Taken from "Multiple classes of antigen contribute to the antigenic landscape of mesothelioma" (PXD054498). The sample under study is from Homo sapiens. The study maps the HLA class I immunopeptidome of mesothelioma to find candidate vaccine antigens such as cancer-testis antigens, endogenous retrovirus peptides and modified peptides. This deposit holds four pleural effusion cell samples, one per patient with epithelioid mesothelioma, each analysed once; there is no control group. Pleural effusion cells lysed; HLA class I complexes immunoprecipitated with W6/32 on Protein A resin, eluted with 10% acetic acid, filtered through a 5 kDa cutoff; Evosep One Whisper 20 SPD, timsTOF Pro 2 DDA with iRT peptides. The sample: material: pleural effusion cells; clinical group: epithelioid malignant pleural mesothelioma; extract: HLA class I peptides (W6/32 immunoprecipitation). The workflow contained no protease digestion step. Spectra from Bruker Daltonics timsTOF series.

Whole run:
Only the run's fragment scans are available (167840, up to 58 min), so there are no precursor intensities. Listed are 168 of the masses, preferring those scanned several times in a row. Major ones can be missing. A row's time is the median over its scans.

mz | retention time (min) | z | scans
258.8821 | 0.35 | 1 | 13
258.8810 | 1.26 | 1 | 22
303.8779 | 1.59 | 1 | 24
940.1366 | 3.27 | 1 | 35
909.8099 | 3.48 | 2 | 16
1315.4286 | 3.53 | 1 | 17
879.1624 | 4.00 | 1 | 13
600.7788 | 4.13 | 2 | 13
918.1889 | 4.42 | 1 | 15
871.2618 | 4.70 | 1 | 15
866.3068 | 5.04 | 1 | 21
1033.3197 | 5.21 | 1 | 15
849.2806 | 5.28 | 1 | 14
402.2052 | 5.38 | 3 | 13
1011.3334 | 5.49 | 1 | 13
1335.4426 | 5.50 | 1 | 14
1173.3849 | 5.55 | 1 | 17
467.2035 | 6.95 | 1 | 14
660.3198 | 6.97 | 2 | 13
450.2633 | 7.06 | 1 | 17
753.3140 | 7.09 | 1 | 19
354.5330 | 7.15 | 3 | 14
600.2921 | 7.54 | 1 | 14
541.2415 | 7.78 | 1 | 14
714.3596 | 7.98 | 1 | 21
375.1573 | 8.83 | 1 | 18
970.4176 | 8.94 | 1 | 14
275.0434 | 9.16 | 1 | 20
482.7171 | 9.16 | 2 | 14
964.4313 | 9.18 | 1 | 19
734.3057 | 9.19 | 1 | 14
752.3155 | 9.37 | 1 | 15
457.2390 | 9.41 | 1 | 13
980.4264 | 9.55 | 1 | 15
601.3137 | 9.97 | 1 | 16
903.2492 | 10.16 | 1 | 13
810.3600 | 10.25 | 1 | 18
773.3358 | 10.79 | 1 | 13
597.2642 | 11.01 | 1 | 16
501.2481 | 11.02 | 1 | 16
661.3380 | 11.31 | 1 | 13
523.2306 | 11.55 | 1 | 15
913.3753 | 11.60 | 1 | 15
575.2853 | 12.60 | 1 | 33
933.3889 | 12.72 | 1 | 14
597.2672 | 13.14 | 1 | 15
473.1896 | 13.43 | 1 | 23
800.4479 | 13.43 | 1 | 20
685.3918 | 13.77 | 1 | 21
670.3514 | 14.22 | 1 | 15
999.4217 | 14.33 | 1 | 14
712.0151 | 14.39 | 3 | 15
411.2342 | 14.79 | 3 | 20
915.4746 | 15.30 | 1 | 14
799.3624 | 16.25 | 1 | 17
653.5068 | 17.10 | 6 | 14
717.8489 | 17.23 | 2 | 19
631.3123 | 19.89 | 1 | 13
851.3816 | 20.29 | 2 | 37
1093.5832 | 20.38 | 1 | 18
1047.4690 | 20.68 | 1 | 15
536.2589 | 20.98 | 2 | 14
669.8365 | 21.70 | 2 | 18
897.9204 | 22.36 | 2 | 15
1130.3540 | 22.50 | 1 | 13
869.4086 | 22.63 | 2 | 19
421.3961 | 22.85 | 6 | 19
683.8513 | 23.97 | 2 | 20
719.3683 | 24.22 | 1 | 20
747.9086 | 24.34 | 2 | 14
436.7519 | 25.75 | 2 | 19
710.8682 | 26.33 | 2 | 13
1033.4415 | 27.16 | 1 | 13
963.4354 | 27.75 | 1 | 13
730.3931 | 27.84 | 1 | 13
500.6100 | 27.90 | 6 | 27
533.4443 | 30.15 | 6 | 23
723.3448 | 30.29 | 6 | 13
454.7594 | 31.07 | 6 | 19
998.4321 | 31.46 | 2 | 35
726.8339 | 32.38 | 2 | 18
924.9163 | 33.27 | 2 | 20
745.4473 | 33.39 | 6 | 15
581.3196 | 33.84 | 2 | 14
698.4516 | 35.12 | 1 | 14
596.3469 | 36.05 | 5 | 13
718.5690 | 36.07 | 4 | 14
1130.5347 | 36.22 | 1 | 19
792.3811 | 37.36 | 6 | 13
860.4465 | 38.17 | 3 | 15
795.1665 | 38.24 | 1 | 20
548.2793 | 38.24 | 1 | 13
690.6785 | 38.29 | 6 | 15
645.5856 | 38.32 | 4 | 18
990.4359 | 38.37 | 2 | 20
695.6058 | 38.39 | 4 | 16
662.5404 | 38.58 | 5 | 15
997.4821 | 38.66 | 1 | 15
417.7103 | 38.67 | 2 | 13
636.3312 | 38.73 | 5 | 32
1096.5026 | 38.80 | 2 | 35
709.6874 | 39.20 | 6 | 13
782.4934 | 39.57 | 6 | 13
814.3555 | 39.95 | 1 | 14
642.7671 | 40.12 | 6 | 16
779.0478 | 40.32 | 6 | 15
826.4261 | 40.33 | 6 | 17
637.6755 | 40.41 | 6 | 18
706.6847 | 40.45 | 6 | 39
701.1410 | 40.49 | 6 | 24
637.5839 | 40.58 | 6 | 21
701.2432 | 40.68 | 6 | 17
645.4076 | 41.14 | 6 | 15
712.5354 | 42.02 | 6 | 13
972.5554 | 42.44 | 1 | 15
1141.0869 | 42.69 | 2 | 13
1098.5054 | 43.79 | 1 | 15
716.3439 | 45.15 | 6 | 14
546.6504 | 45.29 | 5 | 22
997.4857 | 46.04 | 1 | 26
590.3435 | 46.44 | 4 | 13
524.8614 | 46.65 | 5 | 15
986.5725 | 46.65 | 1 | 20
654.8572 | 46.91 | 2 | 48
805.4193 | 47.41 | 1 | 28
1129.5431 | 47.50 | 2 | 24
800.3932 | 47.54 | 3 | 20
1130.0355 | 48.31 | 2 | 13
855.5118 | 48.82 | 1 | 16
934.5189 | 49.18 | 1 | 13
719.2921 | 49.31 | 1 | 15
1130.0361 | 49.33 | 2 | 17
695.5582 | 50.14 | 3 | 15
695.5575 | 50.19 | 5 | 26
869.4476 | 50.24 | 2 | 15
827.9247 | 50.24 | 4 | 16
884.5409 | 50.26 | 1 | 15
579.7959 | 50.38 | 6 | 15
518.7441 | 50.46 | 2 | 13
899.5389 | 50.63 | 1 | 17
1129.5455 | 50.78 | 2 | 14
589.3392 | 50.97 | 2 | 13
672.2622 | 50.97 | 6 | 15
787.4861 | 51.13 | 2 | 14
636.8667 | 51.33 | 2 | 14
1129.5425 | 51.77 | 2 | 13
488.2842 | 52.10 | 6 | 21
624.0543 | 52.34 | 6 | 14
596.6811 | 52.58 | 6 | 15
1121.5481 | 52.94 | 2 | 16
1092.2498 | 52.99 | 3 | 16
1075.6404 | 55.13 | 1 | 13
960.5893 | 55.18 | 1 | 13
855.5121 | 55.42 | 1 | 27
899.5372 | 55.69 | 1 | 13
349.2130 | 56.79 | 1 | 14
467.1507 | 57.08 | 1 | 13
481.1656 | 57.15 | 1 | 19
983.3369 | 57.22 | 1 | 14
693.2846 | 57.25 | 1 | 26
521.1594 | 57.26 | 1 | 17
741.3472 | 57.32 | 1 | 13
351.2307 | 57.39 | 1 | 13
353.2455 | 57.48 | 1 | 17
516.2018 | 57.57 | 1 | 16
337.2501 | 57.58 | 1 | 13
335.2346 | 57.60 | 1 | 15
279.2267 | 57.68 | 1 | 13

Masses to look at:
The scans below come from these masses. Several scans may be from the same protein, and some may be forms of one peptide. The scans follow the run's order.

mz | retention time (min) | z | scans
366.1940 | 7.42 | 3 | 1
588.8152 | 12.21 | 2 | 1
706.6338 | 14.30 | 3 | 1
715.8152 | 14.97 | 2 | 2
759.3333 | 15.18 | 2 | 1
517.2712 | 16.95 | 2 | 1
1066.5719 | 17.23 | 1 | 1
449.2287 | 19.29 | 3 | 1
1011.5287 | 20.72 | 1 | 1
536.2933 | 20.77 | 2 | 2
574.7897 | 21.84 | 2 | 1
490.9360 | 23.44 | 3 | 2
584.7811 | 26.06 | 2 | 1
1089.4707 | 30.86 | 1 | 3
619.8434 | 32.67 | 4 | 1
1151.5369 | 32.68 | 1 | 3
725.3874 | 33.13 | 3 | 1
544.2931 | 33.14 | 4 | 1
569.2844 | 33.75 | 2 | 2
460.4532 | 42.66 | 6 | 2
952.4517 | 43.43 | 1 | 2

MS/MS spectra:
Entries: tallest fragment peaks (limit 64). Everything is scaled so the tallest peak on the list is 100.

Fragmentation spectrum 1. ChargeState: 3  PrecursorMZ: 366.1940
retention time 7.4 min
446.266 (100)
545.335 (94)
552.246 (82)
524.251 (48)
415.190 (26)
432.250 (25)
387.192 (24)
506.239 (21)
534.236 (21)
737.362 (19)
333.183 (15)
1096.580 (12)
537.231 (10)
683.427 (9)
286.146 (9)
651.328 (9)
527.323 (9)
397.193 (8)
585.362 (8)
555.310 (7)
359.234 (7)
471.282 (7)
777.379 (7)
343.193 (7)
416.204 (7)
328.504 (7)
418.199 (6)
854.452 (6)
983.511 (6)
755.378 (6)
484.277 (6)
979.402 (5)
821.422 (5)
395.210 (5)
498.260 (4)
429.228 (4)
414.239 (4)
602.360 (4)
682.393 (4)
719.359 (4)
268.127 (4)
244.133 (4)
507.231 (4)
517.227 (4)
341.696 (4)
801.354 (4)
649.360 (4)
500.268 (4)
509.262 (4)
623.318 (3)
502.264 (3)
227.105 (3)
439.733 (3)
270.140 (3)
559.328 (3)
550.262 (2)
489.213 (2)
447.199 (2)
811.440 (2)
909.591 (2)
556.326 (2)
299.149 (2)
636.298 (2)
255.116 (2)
Interpreted peaks:
m/z 359.234: y3+ +RAL
m/z 446.266: y4+ +S
m/z 545.335: y5+ +V
m/z 682.393: y6+ +H
m/z 341.696: y6++
m/z 811.440: y7+ +E
m/z 484.277: y8++ +R
m/z 286.146: b2+ +ER
m/z 415.190: b3+ +E
m/z 552.246: b4+ +H
m/z 651.328: b5+ +V
m/z 429.228: y4-NH3+
m/z 527.323: y5-H2O+
m/z 333.183: y6-NH3++
m/z 268.127: b2-H2O+
m/z 397.193: b3-H2O+
m/z 534.236: b4-H2O+
m/z 387.192: a3+
m/z 524.251: a4+
m/z 623.318: a5+
m/z 1096.580: precursor+
m/z 414.239: internal VSRA
ID: EREHVSRAL
Match probability: 0.90
Other contenders: none in contention
From: Tribbles homolog 1 (TRIB1, Q96RU8)

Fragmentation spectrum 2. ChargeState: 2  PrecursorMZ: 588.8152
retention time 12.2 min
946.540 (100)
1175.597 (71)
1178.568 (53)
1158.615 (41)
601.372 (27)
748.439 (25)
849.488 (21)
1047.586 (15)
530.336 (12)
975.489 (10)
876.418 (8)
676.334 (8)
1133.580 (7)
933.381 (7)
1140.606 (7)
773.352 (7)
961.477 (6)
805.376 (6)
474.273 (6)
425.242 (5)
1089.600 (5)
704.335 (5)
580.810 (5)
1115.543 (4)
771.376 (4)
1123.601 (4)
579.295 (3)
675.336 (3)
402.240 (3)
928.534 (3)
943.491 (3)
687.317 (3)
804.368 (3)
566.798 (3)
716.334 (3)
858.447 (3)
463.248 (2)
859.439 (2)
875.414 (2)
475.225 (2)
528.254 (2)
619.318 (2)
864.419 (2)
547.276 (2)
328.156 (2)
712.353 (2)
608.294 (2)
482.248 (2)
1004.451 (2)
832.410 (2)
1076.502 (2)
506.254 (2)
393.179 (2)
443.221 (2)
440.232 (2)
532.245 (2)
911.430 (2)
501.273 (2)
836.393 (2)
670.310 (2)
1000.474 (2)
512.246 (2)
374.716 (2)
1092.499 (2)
Interpreted peaks:
m/z 402.240: y3+ +VQR
m/z 530.336: y4+ +K
m/z 601.372: y5+ +A
m/z 748.439: y6+ +F
m/z 849.488: y7+ +T
m/z 425.242: y7++
m/z 946.540: y8+ +P
m/z 1047.586: y9+ +T
m/z 928.534: y8-H2O+
ID: ETPTFAKVQR
Match probability: 0.99
Other contenders: none in contention
From: DNA replication factor Cdt1 (CDT1, Q9H211)

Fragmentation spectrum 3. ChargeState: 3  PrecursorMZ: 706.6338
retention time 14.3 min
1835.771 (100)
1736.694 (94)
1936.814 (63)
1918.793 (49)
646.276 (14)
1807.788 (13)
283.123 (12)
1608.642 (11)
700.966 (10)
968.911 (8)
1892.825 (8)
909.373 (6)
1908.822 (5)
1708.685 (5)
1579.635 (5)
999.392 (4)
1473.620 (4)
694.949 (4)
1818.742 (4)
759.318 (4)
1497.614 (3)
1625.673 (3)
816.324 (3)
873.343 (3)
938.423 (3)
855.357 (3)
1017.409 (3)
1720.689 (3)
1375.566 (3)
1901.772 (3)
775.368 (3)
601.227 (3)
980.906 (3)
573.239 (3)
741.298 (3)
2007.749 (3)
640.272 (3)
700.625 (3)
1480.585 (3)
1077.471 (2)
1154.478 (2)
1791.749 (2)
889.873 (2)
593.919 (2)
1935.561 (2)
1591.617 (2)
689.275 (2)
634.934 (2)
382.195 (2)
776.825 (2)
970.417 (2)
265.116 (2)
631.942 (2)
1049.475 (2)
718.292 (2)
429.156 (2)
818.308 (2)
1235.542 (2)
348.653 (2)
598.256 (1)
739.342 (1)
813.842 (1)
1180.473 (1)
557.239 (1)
Interpreted peaks:
m/z 283.123: y2+ +TY
m/z 382.195: y3+ +V
m/z 775.368: y6+ +HQQ
m/z 938.423: y7+ +Y
m/z 601.227: b6+
m/z 816.324: b9+ +SAG
m/z 873.343: b10+ +G
m/z 1017.409: b12+ +GS
m/z 1180.473: b13+ +Y
m/z 1480.585: b15+ +YH
m/z 1608.642: b16+ +Q
m/z 1736.694: b17+ +Q
m/z 1835.771: b18+ +V
m/z 1936.814: b19+ +T
m/z 968.911: b19++
m/z 265.116: y2-H2O+
m/z 741.298: b8-H2O+
m/z 999.392: b12-H2O+
m/z 1591.617: b16-NH3+
m/z 1818.742: b18-NH3+
m/z 909.373: b18-H2O++
m/z 1918.793: b19-H2O+
m/z 573.239: a6+
m/z 1708.685: a17+
m/z 1807.788: a18+
m/z 1908.822: a19+
m/z 700.625: precursor-H2O+++
m/z 700.966: precursor-NH3+++
m/z 557.239: internal YHQQ
ID: ASSSMHSAGGGSYYHQQVTY
Match probability: 0.99
Other contenders: none in contention
From: Forkhead box protein F1 (FOXF1, Q12946)

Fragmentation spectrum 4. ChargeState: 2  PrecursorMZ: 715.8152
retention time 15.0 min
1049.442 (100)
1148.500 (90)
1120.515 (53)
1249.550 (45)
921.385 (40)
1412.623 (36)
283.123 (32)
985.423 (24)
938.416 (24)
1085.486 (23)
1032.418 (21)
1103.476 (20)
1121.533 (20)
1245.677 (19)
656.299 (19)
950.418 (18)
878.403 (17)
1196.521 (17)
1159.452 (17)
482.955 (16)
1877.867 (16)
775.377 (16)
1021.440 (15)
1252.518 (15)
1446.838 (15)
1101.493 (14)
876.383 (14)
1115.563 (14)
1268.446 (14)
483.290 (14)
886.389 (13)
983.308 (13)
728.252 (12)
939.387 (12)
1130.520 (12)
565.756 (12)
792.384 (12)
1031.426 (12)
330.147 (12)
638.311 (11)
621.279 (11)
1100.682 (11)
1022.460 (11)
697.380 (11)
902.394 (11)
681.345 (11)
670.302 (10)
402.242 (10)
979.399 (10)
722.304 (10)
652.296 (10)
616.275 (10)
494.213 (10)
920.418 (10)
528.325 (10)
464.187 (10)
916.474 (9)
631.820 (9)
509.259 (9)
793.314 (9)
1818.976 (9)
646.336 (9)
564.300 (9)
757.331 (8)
Compared with scan 3, this peptide measures about 687.26 Da lighter. Shared peaks include that scan's y2+, y6+ and y7+. Shifted by that mass: scan 3's b12+ to 330.147 (b5+ here), b15+ to 793.314 (b8+ here), b16+ to 921.385 (b9+ here), b17+ to 1049.442 (b10+ here), b18+ to 1148.500 (b11+ here).
Interpreted peaks:
m/z 283.123: y2+ +TY
m/z 638.311: y5+ +QQV
m/z 775.377: y6+ +H
m/z 938.416: y7+ +Y
m/z 1101.493: y8+ +Y
m/z 330.147: b5+
m/z 793.314: b8+ +YYH
m/z 921.385: b9+ +Q
m/z 1049.442: b10+ +Q
m/z 1148.500: b11+ +V
m/z 1249.550: b12+ +T
m/z 621.279: y5-NH3+
m/z 757.331: y6-H2O+
m/z 920.418: y7-H2O+
m/z 1031.426: b10-H2O+
m/z 1032.418: b10-NH3+
m/z 1130.520: b11-H2O+
m/z 565.756: b11-H2O++
m/z 616.275: b12-H2O++
m/z 1021.440: a10+
m/z 1120.515: a11+
m/z 464.187: internal YYH
m/z 1022.460: a10+ isotope
m/z 1121.533: a11+ isotope
ID: AGGGSYYHQQVTY
Match probability: 0.99
Other contenders: none in contention
From: Forkhead box protein F1 (FOXF1, Q12946)

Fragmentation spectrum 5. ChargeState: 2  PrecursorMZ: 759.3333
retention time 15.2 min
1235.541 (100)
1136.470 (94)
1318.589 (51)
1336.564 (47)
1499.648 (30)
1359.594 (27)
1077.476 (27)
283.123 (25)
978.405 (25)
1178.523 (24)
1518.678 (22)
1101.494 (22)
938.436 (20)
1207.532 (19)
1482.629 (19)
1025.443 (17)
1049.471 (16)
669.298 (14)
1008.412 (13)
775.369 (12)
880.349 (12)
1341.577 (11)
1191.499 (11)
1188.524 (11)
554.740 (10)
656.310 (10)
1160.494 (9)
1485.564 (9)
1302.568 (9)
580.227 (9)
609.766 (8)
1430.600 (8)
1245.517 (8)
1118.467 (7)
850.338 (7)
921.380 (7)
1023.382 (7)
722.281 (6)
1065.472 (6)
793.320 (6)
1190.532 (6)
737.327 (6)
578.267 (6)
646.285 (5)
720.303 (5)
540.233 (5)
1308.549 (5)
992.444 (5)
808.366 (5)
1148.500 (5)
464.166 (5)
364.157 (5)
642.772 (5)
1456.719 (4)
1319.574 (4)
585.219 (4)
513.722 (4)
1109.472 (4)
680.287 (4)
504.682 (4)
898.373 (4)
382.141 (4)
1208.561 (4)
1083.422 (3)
Relative to scan 4, the neutral mass is about 87.04 Da heavier. Shared peaks include scan 4's y2+, y6+, y7+ and y8+. Moved by the same mass: scan 4's b8+ to 880.349 (b9+ here), b9+ to 1008.412 (b10+ here), b10+ to 1136.470 (b11+ here), b11+ to 1235.541 (b12+ here), b12+ to 1336.564 (b13+ here).
Interpreted peaks:
m/z 283.123: y2+ +TY
m/z 775.369: y6+
m/z 938.436: y7+ +Y
m/z 1101.494: y8+ +Y
m/z 1188.524: y9+ +S
m/z 1245.517: y10+ +G
m/z 1302.568: y11+ +G
m/z 1359.594: y12+ +G
m/z 680.287: y12++
m/z 1430.600: y13+ +A
m/z 580.227: b7+
m/z 880.349: b9+ +YH
m/z 1008.412: b10+ +Q
m/z 1136.470: b11+ +Q
m/z 1235.541: b12+ +V
m/z 1336.564: b13+ +T
m/z 921.380: y7-NH3+
m/z 642.772: y11-H2O++
m/z 1341.577: y12-H2O+
m/z 1118.467: b11-H2O+
m/z 609.766: b12-NH3++
m/z 1318.589: b13-H2O+
m/z 1319.574: b13-NH3+
m/z 1207.532: a12+
ID: SAGGGSYYHQQVTY
Match probability: 0.99
Other contenders: none in contention
From: Forkhead box protein F1 (FOXF1, Q12946)

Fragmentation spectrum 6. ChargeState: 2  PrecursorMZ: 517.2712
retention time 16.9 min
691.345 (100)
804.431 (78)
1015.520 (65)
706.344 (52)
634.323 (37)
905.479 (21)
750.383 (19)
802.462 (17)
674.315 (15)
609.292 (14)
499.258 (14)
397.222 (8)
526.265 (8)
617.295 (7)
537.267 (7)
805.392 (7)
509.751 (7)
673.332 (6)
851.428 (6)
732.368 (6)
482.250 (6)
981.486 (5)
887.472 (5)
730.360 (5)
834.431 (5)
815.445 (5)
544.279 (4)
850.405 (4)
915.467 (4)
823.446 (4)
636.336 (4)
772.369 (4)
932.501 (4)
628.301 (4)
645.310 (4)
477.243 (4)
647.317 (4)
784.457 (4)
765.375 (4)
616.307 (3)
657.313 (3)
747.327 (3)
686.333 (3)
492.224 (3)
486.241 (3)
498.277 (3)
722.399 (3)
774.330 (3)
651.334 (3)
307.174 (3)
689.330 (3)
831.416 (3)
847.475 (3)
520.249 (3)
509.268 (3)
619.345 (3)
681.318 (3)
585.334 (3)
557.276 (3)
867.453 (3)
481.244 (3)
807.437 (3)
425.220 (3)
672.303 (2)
Interpreted peaks:
m/z 537.267: y4+
m/z 634.323: y5+ +P
m/z 691.345: y6+ +G
m/z 804.431: y7+ +I
m/z 905.479: y8+ +T
m/z 520.249: y4-NH3+
m/z 616.307: y5-H2O+
m/z 617.295: y5-NH3+
m/z 673.332: y6-H2O+
m/z 674.315: y6-NH3+
m/z 887.472: y8-H2O+
m/z 636.336: b6-NH3+
m/z 750.383: b7-NH3+
m/z 851.428: b8-NH3+
m/z 425.220: internal GPRN
ID: QTIGPRNTF
Match probability: 0.98
Other contenders: none in contention
From: E3 SUMO-protein ligase RanBP2 (RANBP2, P49792)

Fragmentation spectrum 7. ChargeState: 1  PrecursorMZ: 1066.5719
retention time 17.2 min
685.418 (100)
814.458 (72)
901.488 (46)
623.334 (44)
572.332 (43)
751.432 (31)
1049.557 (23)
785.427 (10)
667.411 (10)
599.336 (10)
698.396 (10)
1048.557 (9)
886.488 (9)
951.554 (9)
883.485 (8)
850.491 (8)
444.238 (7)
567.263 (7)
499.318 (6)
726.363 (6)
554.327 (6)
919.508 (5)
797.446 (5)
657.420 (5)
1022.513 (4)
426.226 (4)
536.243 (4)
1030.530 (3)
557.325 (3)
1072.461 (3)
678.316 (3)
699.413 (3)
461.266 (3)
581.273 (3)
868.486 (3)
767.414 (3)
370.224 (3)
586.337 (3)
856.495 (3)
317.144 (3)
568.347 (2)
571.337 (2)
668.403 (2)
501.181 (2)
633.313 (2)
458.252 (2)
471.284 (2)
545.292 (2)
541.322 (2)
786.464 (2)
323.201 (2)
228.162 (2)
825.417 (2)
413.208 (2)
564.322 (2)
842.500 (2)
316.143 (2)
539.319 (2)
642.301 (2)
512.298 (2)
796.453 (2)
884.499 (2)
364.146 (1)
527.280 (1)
Interpreted peaks:
m/z 623.334: y5+
m/z 751.432: y6+ +K
m/z 850.491: y7+ +V
m/z 951.554: y8+ +T
m/z 316.143: b3+ +DTV
m/z 444.238: b4+ +K
m/z 572.332: b5+ +K
m/z 685.418: b6+ +I
m/z 814.458: b7+ +E
m/z 901.488: b8+ +S
m/z 364.146: y3-H2O+
m/z 426.226: b4-H2O+
m/z 554.327: b5-H2O+
m/z 667.411: b6-H2O+
m/z 668.403: b6-NH3+
m/z 796.453: b7-H2O+
m/z 797.446: b7-NH3+
m/z 883.485: b8-H2O+
m/z 657.420: a6+
m/z 786.464: a7+
m/z 1048.557: precursor-H2O+
m/z 1049.557: precursor-NH3+
m/z 458.252: internal KIES
m/z 499.318: internal KKIE
m/z 884.499: b8-H2O+ isotope
ID: DTVKKIESF
Match probability: 0.99
Other contenders: none in contention
From: E3 SUMO-protein ligase RanBP2 (RANBP2, P49792)
Further peaks fit a co-eluting peptide: EIVKEVSTY/1 at m/z 1067.56, with b5+ 599.336, b6+ 698.396, y6+ 726.363, b7+ 785.427, y7+ 825.417, b8+ 886.488

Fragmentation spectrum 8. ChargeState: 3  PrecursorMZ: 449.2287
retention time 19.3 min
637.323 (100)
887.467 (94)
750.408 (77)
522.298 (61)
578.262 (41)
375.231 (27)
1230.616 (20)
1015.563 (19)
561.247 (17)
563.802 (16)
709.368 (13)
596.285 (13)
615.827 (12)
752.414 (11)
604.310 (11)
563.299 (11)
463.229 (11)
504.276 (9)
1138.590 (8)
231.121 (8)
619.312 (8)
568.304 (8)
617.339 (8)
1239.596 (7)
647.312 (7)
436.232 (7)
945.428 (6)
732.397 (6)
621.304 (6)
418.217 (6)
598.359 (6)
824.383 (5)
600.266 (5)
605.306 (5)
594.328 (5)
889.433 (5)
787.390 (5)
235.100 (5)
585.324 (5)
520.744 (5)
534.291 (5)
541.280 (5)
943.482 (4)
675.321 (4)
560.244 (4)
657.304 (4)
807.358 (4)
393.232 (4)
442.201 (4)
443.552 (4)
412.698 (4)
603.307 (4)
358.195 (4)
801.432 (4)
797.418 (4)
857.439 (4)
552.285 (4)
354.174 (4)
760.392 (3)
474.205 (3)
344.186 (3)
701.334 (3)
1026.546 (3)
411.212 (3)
Interpreted peaks:
m/z 375.231: y3+ +SLR
m/z 522.298: y4+ +F
m/z 637.323: y5+ +D
m/z 750.408: y6+ +I
m/z 887.467: y7+ +H
m/z 1015.563: y8+ +K
m/z 615.827: y10++ +SQ
m/z 596.285: b5+
m/z 709.368: b6+ +I
m/z 824.383: b7+ +D
m/z 412.698: b7++
m/z 619.312: y5-H2O+
m/z 732.397: y6-H2O+
m/z 563.299: y9-H2O++
m/z 563.802: y9-NH3++
m/z 578.262: b5-H2O+
m/z 807.358: b7-NH3+
m/z 520.744: b9-H2O++
m/z 443.552: precursor-NH3+++
m/z 344.186: internal SQK
ID: DSQKHIDFSLR
Match probability: 0.99
Other contenders: none in contention
From: Small ribosomal subunit protein uS4 (RPS9, P46781)

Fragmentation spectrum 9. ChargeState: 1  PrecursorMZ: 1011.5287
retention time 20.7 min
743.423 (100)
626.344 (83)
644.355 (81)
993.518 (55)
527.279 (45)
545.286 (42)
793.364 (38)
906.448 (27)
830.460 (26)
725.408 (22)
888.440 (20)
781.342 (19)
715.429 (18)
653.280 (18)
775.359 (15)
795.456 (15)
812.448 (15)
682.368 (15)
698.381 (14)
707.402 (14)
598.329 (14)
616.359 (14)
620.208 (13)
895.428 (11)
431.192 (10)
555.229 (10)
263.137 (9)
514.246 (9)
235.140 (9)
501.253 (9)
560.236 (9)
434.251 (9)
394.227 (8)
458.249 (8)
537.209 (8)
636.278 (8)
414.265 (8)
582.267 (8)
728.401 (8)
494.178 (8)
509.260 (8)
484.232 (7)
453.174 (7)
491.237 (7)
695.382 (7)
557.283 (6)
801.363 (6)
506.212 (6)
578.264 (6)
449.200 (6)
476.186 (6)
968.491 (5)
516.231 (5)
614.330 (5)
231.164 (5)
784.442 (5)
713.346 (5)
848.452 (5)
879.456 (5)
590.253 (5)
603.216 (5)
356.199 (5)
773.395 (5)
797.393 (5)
Interpreted peaks:
m/z 682.368: y6+
m/z 795.456: y7+ +I
m/z 458.249: b4+
m/z 545.286: b5+ +S
m/z 644.355: b6+ +V
m/z 743.423: b7+ +V
m/z 830.460: b8+ +S
m/z 527.279: b5-H2O+
m/z 626.344: b6-H2O+
m/z 725.408: b7-H2O+
m/z 812.448: b8-H2O+
m/z 616.359: a6+
m/z 715.429: a7+
m/z 993.518: precursor-H2O+
m/z 414.265: internal KSVV
ID: ESIKSVVSY
Match probability: 0.99
Other contenders: none in contention
From: E3 SUMO-protein ligase RanBP2 (RANBP2, P49792) (or a close relative)

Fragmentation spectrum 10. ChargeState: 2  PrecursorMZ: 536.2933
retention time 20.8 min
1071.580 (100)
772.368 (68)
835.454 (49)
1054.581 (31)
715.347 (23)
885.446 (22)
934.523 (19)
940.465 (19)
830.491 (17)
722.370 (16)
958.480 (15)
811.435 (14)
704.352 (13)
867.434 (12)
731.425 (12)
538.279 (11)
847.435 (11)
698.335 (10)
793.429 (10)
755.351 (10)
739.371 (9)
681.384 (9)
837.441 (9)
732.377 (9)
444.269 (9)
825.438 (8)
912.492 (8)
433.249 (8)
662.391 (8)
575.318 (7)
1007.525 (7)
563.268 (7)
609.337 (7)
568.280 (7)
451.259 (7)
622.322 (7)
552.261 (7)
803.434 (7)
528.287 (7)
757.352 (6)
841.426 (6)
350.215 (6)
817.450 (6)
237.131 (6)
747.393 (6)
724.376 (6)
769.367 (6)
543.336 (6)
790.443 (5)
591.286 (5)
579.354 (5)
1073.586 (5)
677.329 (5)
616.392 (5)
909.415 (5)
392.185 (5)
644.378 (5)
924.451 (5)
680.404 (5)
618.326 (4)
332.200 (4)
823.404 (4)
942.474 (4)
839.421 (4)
Interpreted peaks:
m/z 392.185: y3+ +MEL
m/z 722.370: y6+ +TKT
m/z 835.454: y7+ +I
m/z 934.523: y8+ +V
m/z 237.131: b2+ +HV
m/z 350.215: b3+ +I
m/z 451.259: b4+ +T
m/z 579.354: b5+ +K
m/z 680.404: b6+ +T
m/z 811.435: b7+ +M
m/z 940.465: b8+ +E
m/z 704.352: y6-H2O+
m/z 817.450: y7-H2O+
m/z 332.200: b3-H2O+
m/z 433.249: b4-H2O+
m/z 662.391: b6-H2O+
m/z 793.429: b7-H2O+
m/z 912.492: a8+
m/z 1071.580: precursor+
ID: HVITKTMEL
Match probability: 0.99
Other contenders: none in contention
From: E3 SUMO-protein ligase RanBP2 (RANBP2, P49792)
Further peaks fit a co-eluting peptide: DAIGPREQW/2 at m/z 536.26, with y5+ 715.347, b7+ 739.371, y6+ 772.368, b8+ 867.434, y7+ 885.446

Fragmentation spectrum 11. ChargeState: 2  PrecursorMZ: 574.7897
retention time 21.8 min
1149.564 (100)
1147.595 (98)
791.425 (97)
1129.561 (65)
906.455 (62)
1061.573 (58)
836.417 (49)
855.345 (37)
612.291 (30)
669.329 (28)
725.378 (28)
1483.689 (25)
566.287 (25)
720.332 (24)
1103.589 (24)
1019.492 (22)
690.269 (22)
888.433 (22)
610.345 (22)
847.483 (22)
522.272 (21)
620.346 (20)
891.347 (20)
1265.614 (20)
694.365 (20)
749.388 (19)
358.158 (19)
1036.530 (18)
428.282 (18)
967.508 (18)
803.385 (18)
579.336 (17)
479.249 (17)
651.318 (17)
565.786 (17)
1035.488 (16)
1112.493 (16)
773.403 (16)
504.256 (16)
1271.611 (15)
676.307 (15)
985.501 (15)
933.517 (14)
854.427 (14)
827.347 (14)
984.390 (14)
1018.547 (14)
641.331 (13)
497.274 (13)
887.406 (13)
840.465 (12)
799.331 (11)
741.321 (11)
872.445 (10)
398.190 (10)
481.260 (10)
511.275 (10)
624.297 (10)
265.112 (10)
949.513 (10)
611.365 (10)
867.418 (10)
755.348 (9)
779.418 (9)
Interpreted peaks:
m/z 579.336: y5+
m/z 694.365: y6+ +D
m/z 791.425: y7+ +P
m/z 906.455: y8+ +D
m/z 1035.488: y9+ +E
m/z 358.158: b3+ +LED
m/z 755.348: b7+
m/z 854.427: b8+ +V
m/z 967.508: b9+ +L
m/z 773.403: y7-H2O+
m/z 888.433: y8-H2O+
m/z 836.417: b8-H2O+
m/z 949.513: b9-H2O+
m/z 565.786: precursor-H2O++
m/z 566.287: precursor-NH3++
m/z 497.274: internal PDGKV
m/z 610.345: internal PDGKVL
ID: LEDPDGKVLY
Match probability: 0.99
Other contenders: none in contention
From: Transmembrane emp24 domain-containing protein 7 (TMED7, Q9Y3B3)

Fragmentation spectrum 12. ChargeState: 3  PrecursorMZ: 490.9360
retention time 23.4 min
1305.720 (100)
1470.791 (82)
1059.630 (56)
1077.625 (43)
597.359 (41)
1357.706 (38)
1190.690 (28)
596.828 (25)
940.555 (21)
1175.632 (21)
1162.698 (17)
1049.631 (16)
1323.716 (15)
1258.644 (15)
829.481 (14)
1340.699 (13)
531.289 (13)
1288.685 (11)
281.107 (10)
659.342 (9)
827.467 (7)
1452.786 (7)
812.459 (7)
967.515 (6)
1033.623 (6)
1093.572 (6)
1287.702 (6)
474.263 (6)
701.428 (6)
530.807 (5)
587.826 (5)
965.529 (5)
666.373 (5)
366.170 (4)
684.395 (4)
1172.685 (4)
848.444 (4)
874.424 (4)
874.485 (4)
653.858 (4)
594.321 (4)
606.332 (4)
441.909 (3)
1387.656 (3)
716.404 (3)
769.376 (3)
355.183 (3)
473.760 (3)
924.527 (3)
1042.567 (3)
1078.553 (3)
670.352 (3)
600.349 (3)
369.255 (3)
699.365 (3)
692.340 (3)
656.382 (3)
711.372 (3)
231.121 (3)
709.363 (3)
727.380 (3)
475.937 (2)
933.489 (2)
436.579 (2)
Interpreted peaks:
m/z 281.107: y2+ +DF
m/z 659.342: y5+ +KHI
m/z 874.424: y7+ +SQ
m/z 1258.644: y10+ +RLD
m/z 1357.706: y11+ +V
m/z 369.255: b3+ +IVR
m/z 597.359: b5+ +LD
m/z 684.395: b6+ +S
m/z 812.459: b7+ +Q
m/z 940.555: b8+ +K
m/z 1077.625: b9+ +H
m/z 1190.690: b10+ +I
m/z 1305.720: b11+ +D
m/z 769.376: y6-H2O+
m/z 1340.699: y11-NH3+
m/z 670.352: y11-H2O++
m/z 666.373: b6-H2O+
m/z 1059.630: b9-H2O+
m/z 530.807: b9-NH3++
m/z 1172.685: b10-H2O+
m/z 1287.702: b11-H2O+
m/z 1288.685: b11-NH3+
m/z 1162.698: a10+
m/z 1470.791: precursor+
m/z 366.170: internal HID
ID: IVRLDSQKHIDF
Match probability: 0.99
Other contenders: none in contention
From: Small ribosomal subunit protein uS4 (RPS9, P46781)

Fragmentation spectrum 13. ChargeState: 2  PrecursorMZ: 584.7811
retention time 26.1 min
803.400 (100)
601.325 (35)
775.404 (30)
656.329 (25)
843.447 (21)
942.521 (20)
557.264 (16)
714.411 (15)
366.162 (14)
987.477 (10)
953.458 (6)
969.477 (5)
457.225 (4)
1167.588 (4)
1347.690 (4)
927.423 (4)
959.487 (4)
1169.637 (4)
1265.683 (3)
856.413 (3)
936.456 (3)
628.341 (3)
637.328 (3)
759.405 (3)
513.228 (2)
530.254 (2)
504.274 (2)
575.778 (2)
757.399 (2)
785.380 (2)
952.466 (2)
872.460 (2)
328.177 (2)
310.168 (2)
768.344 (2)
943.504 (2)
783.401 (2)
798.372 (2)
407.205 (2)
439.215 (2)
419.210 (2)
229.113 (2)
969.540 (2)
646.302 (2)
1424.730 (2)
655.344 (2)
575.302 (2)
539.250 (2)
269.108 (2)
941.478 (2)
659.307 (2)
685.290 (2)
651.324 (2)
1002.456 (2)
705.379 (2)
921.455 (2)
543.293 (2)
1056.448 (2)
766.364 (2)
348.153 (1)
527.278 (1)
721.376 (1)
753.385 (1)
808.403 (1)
Interpreted peaks:
m/z 269.108: y2+ +SY
m/z 366.162: y3+ +P
m/z 513.228: y4+ +F
m/z 229.113: b2+ +EV
m/z 557.264: b5+ +RGD
m/z 656.329: b6+ +V
m/z 803.400: b7+ +F
m/z 987.477: b9+ +PS
m/z 348.153: y3-H2O+
m/z 539.250: b5-H2O+
m/z 785.380: b7-H2O+
m/z 969.477: b9-H2O+
m/z 628.341: a6+
m/z 775.404: a7+
m/z 959.487: a9+
m/z 575.778: precursor-H2O++
ID: EVRGDVFPSY
Match probability: 0.99
Other contenders: none in contention
From: Lactadherin (MFGE8, Q08431)

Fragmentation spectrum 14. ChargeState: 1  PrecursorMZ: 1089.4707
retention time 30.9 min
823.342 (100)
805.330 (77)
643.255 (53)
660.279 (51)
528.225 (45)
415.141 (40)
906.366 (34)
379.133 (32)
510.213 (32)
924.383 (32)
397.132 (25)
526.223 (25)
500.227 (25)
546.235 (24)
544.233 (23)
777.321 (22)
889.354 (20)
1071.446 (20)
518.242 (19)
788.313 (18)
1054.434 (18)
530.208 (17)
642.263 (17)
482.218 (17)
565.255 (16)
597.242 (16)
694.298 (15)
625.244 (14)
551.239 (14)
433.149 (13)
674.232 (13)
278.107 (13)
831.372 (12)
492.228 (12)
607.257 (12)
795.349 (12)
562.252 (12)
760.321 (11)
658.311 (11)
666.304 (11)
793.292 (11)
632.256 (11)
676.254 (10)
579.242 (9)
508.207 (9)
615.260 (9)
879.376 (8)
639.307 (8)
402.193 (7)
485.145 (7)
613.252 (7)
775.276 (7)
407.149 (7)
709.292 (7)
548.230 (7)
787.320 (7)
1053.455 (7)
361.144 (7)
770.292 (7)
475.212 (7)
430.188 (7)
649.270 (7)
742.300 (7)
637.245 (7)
Interpreted peaks:
m/z 430.188: y3+ +YTF
m/z 544.233: y4+ +N
m/z 831.372: y7+ +SSI
m/z 433.149: b4+
m/z 546.235: b5+ +I
m/z 660.279: b6+ +N
m/z 823.342: b7+ +Y
m/z 924.383: b8+ +T
m/z 526.223: y4-H2O+
m/z 639.307: y5-H2O+
m/z 415.141: b4-H2O+
m/z 528.225: b5-H2O+
m/z 642.263: b6-H2O+
m/z 643.255: b6-NH3+
m/z 805.330: b7-H2O+
m/z 906.366: b8-H2O+
m/z 518.242: a5+
m/z 795.349: a7+
m/z 1071.446: precursor-H2O+
m/z 278.107: internal NY
m/z 402.193: internal SSIN
ID: EESSINYTF
Match probability: 0.99
Other contenders: none in contention
From: E3 SUMO-protein ligase RanBP2 (RANBP2, P49792) (or a close relative)

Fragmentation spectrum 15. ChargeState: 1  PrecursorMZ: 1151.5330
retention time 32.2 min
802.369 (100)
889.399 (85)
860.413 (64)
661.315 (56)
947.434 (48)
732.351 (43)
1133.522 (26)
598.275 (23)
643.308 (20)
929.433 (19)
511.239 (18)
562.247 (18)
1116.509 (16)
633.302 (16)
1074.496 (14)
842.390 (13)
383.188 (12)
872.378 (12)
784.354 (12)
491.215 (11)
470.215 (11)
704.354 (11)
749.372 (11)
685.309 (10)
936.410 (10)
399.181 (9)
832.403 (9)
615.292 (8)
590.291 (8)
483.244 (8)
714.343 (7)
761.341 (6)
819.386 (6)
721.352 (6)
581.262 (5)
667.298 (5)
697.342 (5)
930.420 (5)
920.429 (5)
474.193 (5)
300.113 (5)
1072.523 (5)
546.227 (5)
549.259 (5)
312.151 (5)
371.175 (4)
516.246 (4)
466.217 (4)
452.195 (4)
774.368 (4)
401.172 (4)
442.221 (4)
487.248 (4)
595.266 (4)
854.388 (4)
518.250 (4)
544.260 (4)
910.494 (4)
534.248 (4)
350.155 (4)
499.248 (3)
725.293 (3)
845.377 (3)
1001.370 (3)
Interpreted peaks:
m/z 590.291: y5+
m/z 802.369: y7+ +PD
m/z 889.399: y8+ +S
m/z 562.247: b5+
m/z 661.315: b6+ +V
m/z 732.351: b7+ +A
m/z 860.413: b8+ +Q
m/z 947.434: b9+ +S
m/z 784.354: y7-H2O+
m/z 872.378: y8-NH3+
m/z 643.308: b6-H2O+
m/z 714.343: b7-H2O+
m/z 842.390: b8-H2O+
m/z 929.433: b9-H2O+
m/z 930.420: b9-NH3+
m/z 534.248: a5+
m/z 704.354: a7+
m/z 832.403: a8+
m/z 1133.522: precursor-H2O+
m/z 300.113: internal SPD
m/z 312.151: internal PDV
m/z 383.188: internal PDVA
m/z 399.181: internal VSPD
m/z 598.275: internal PDVAQS
ID: YVSPDVAQSW
Match probability: 0.99
Other contenders: none in contention
From: Transcription factor GATA-5 (GATA5, Q9BWX5)

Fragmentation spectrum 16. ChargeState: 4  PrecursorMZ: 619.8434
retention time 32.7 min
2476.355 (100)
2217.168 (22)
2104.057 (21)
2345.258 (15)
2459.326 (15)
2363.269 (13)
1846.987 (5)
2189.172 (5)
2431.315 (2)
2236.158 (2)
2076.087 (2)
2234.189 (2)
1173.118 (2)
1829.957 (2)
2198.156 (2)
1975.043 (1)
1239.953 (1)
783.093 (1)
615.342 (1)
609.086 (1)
Interpreted peaks:
m/z 1846.987: b15+
m/z 1975.043: b16+ +Q
m/z 2104.057: b17+ +E
m/z 2217.168: b18+ +L
m/z 2345.258: b19+ +K
m/z 1173.118: b19++
m/z 1829.957: b15-NH3+
m/z 2076.087: a17+
m/z 2189.172: a18+
m/z 2476.355: precursor+
ID: TYVTPRRPFEKSRLDQELKL
Match probability: 0.90
Other contenders: none in contention
From: Small ribosomal subunit protein uS4 (RPS9, P46781)

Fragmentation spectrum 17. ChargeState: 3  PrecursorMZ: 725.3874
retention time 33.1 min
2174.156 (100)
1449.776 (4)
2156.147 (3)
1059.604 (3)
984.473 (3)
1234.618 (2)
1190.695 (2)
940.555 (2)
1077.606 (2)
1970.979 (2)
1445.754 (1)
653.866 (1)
Against scan 12, this peptide measures about 703.35 Da heavier. Shared peaks include scan 12's b8+, b9+ and b10+. Moved by the same mass: that scan's y2+ to 984.473 (y8+ here).
Interpreted peaks:
m/z 984.473: y8+
m/z 1234.618: y10+ +HI
m/z 940.555: b8+
m/z 1077.606: b9+ +H
m/z 1190.695: b10+ +I
m/z 1059.604: b9-H2O+
m/z 2174.156: precursor+
ID: IVRLDSQKHIDFSLRSPY
Match probability: 0.60
Other contenders: none in contention
From: Small ribosomal subunit protein uS4 (RPS9, P46781), if the peptide is right

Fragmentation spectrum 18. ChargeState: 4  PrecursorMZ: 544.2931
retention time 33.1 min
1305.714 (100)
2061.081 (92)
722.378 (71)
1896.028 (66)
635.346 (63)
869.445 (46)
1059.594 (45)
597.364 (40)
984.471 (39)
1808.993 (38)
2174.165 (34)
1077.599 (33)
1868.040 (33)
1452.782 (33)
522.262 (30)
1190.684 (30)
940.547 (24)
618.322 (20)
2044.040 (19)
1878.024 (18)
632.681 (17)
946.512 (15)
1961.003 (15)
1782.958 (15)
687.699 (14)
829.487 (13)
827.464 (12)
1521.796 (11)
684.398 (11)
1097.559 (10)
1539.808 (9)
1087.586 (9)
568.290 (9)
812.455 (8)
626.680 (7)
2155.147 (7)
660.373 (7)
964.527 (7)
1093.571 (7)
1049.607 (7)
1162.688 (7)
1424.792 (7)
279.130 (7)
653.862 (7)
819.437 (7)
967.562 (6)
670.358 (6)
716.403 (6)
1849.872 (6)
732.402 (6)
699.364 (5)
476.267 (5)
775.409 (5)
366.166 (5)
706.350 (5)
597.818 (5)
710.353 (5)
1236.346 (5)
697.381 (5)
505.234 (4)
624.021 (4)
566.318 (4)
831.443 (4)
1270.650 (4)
Compared with scan 12, the neutral mass is about 703.36 Da heavier. Shared peaks include that scan's b5+, b6+, b7+, b8+, b10+ and b11+. Moved by the same mass: that scan's y2+ to 984.471 (y8+ here), y11+ to 2061.081 (y17+ here).
Interpreted peaks:
m/z 279.130: y2+ +PY
m/z 366.166: y3+ +S
m/z 522.262: y4+ +R
m/z 635.346: y5+ +L
m/z 722.378: y6+ +S
m/z 869.445: y7+ +F
m/z 984.471: y8+ +D
m/z 1097.559: y9+ +I
m/z 2061.081: y17+
m/z 687.699: y17+++
m/z 597.364: b5+
m/z 684.398: b6+ +S
m/z 812.455: b7+ +Q
m/z 940.547: b8+ +K
m/z 1077.599: b9+ +H
m/z 1190.684: b10+ +I
m/z 1305.714: b11+ +D
m/z 1452.782: b12+ +F
m/z 1539.808: b13+ +S
m/z 1808.993: b15+ +LR
m/z 1896.028: b16+ +S
m/z 632.681: b16+++
m/z 505.234: y4-NH3+
m/z 618.322: y5-NH3+
m/z 2044.040: y17-NH3+
m/z 1059.594: b9-H2O+
m/z 1521.796: b13-H2O+
m/z 1878.024: b16-H2O+
m/z 1049.607: a9+
m/z 1162.688: a10+
m/z 1424.792: a12+
m/z 1868.040: a16+
m/z 1087.586: precursor++
m/z 2174.165: precursor+
ID: IVRLDSQKHIDFSLRSPY
Match probability: 0.99
Other contenders: none in contention
From: Small ribosomal subunit protein uS4 (RPS9, P46781)

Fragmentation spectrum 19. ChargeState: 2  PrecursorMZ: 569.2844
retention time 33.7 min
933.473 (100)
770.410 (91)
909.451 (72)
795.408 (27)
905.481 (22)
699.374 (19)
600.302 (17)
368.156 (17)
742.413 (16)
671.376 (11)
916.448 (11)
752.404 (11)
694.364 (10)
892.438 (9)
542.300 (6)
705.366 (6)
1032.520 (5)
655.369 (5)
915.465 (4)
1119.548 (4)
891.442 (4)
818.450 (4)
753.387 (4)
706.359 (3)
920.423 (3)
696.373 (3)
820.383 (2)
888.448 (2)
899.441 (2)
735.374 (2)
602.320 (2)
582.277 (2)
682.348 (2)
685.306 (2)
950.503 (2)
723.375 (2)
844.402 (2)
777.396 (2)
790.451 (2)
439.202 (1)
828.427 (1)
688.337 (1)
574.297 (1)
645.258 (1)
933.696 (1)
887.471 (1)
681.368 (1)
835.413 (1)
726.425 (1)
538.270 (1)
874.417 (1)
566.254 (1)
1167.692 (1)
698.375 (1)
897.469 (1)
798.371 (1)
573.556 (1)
Interpreted peaks:
m/z 368.156: y2+ +YW
m/z 538.270: y4+ +VA
m/z 694.364: y5+ +R
m/z 795.408: y6+ +T
m/z 909.451: y7+ +N
m/z 600.302: b5+
m/z 699.374: b6+ +V
m/z 770.410: b7+ +A
m/z 933.473: b8+ +Y
m/z 777.396: y6-H2O+
m/z 891.442: y7-H2O+
m/z 681.368: b6-H2O+
m/z 682.348: b6-NH3+
m/z 752.404: b7-H2O+
m/z 753.387: b7-NH3+
m/z 915.465: b8-H2O+
m/z 916.448: b8-NH3+
m/z 671.376: a6+
m/z 742.413: a7+
m/z 905.481: a8+
ID: DLNTRVAYW
Match probability: 0.99
Other contenders: none in contention
From: Transmembrane emp24 domain-containing protein 7 (TMED7, Q9Y3B3)

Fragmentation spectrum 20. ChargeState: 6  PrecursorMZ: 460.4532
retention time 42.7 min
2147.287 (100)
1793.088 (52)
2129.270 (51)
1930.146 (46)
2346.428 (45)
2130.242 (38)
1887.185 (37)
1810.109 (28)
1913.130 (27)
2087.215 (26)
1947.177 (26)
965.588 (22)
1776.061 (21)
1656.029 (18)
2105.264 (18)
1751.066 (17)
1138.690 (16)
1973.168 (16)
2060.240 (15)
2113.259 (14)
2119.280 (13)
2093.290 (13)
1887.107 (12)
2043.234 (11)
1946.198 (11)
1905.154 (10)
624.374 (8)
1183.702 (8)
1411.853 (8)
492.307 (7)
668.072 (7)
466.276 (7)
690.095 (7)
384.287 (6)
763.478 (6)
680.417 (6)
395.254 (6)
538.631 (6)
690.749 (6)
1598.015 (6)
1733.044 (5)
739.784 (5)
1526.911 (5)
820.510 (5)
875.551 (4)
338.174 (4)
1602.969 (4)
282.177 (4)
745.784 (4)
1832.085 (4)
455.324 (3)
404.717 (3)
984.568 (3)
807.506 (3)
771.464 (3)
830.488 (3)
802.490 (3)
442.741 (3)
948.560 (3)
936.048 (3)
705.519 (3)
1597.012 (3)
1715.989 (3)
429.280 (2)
Interpreted peaks:
m/z 680.417: y5+
m/z 1810.109: y14+
m/z 1947.177: y15+ +H
m/z 2060.240: y16+ +I
m/z 2147.287: y17+ +S
m/z 2346.428: y19+ +AK
m/z 820.510: y20+++ +L
m/z 1411.853: b13+
m/z 1656.029: y13-NH3+
m/z 1793.088: y14-NH3+
m/z 1930.146: y15-NH3+
m/z 965.588: y15-NH3++
m/z 2043.234: y16-NH3+
m/z 2129.270: y17-H2O+
m/z 2130.242: y17-NH3+
m/z 282.177: b3-NH3+
m/z 395.254: b4-NH3+
m/z 466.276: b9-NH3++
m/z 1138.690: b11-H2O+
m/z 1905.154: b17-NH3+
m/z 338.174: internal SIH
ID: KLGLAKSIHHARVLIRQRHIRVR
Match probability: 0.90
Other contenders: none in contention
From: Small ribosomal subunit protein uS4 (RPS9, P46781)

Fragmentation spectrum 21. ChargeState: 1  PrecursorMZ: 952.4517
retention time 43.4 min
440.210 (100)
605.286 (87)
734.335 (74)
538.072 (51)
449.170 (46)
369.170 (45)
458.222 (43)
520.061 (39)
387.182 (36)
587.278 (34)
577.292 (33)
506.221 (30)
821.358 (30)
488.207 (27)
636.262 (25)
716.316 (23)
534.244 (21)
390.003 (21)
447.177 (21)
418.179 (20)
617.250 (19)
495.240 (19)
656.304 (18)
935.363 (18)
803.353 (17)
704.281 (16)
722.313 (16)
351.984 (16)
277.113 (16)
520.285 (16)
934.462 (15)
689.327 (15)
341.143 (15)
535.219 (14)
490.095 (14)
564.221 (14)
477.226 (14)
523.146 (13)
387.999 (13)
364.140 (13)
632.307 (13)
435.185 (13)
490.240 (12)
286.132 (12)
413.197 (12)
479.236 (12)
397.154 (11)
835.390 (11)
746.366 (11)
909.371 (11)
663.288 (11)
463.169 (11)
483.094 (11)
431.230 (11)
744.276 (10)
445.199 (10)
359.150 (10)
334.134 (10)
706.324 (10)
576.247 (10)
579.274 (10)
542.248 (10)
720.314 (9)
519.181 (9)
Interpreted peaks:
m/z 495.240: y4+
m/z 286.132: b3+ +DAV
m/z 387.182: b4+ +T
m/z 458.222: b5+ +A
m/z 605.286: b6+ +F
m/z 734.335: b7+ +E
m/z 821.358: b8+ +S
m/z 477.226: y4-H2O+
m/z 369.170: b4-H2O+
m/z 440.210: b5-H2O+
m/z 587.278: b6-H2O+
m/z 716.316: b7-H2O+
m/z 803.353: b8-H2O+
m/z 577.292: a6+
m/z 706.324: a7+
m/z 364.140: internal FES
m/z 435.185: internal AFES
ID: DAVTAFESI
Match probability: 0.99
Other contenders: none in contention
From: E3 SUMO-protein ligase RanBP2 (RANBP2, P49792) (or a close relative)

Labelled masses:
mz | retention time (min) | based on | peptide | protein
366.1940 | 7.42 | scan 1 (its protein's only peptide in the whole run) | EREHVSRAL | TRIB1 (rests on one peptide)
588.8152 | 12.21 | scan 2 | ETPTFAKVQR | CDT1
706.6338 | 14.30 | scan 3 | ASSSMHSAGGGSYYHQQVTY | FOXF1
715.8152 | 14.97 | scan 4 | AGGGSYYHQQVTY | FOXF1
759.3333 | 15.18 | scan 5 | SAGGGSYYHQQVTY | FOXF1
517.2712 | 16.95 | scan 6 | QTIGPRNTF | RANBP2
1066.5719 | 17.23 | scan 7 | DTVKKIESF | RANBP2
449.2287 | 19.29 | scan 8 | DSQKHIDFSLR | RPS9
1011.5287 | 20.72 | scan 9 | ESIKSVVSY | RANBP2 (or a close relative)
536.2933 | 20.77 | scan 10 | HVITKTMEL | RANBP2
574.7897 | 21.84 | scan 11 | LEDPDGKVLY | TMED7
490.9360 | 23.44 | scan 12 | IVRLDSQKHIDF | RPS9
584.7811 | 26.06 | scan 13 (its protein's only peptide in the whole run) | EVRGDVFPSY | MFGE8 (rests on one peptide)
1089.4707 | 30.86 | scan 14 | EESSINYTF | RANBP2 (or a close relative)
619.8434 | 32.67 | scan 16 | TYVTPRRPFEKSRLDQELKL | RPS9
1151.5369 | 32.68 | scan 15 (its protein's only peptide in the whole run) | YVSPDVAQSW | GATA5 (rests on one peptide)
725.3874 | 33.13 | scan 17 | IVRLDSQKHIDFSLRSPY (uncertain) | RPS9, if the peptide is right
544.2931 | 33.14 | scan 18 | IVRLDSQKHIDFSLRSPY | RPS9
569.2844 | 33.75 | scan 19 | DLNTRVAYW | TMED7
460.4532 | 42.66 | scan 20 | KLGLAKSIHHARVLIRQRHIRVR | RPS9
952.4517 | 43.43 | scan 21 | DAVTAFESI | RANBP2 (or a close relative)

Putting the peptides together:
- Scans 3, 4 and 5: 3 peptides of Forkhead box protein F1 (FOXF1, Q12946). These scans cover residues 352-371 of its 379 residues.
- Scans 6, 7, 9, 10, 14 and 21: 6 peptides of E3 SUMO-protein ligase RanBP2 (RANBP2, P49792). These scans cover residues 666-680, 1091-1099, 2603-2611, 2985-2993 and 3197-3205 of its 3224 residues. 3 of the peptides could also come from a close relative.
- Scans 8, 12, 16, 18 and 20: 5 peptides of Small ribosomal subunit protein uS4 (RPS9, P46781). These scans cover residues 12-31, 116-138 and 148-165 of its 194 residues. Scan 17 may belong here too.
- Scans 11 and 19: 2 peptides of Transmembrane emp24 domain-containing protein 7 (TMED7, Q9Y3B3). These scans cover residues 77-86 and 181-189 of its 224 residues.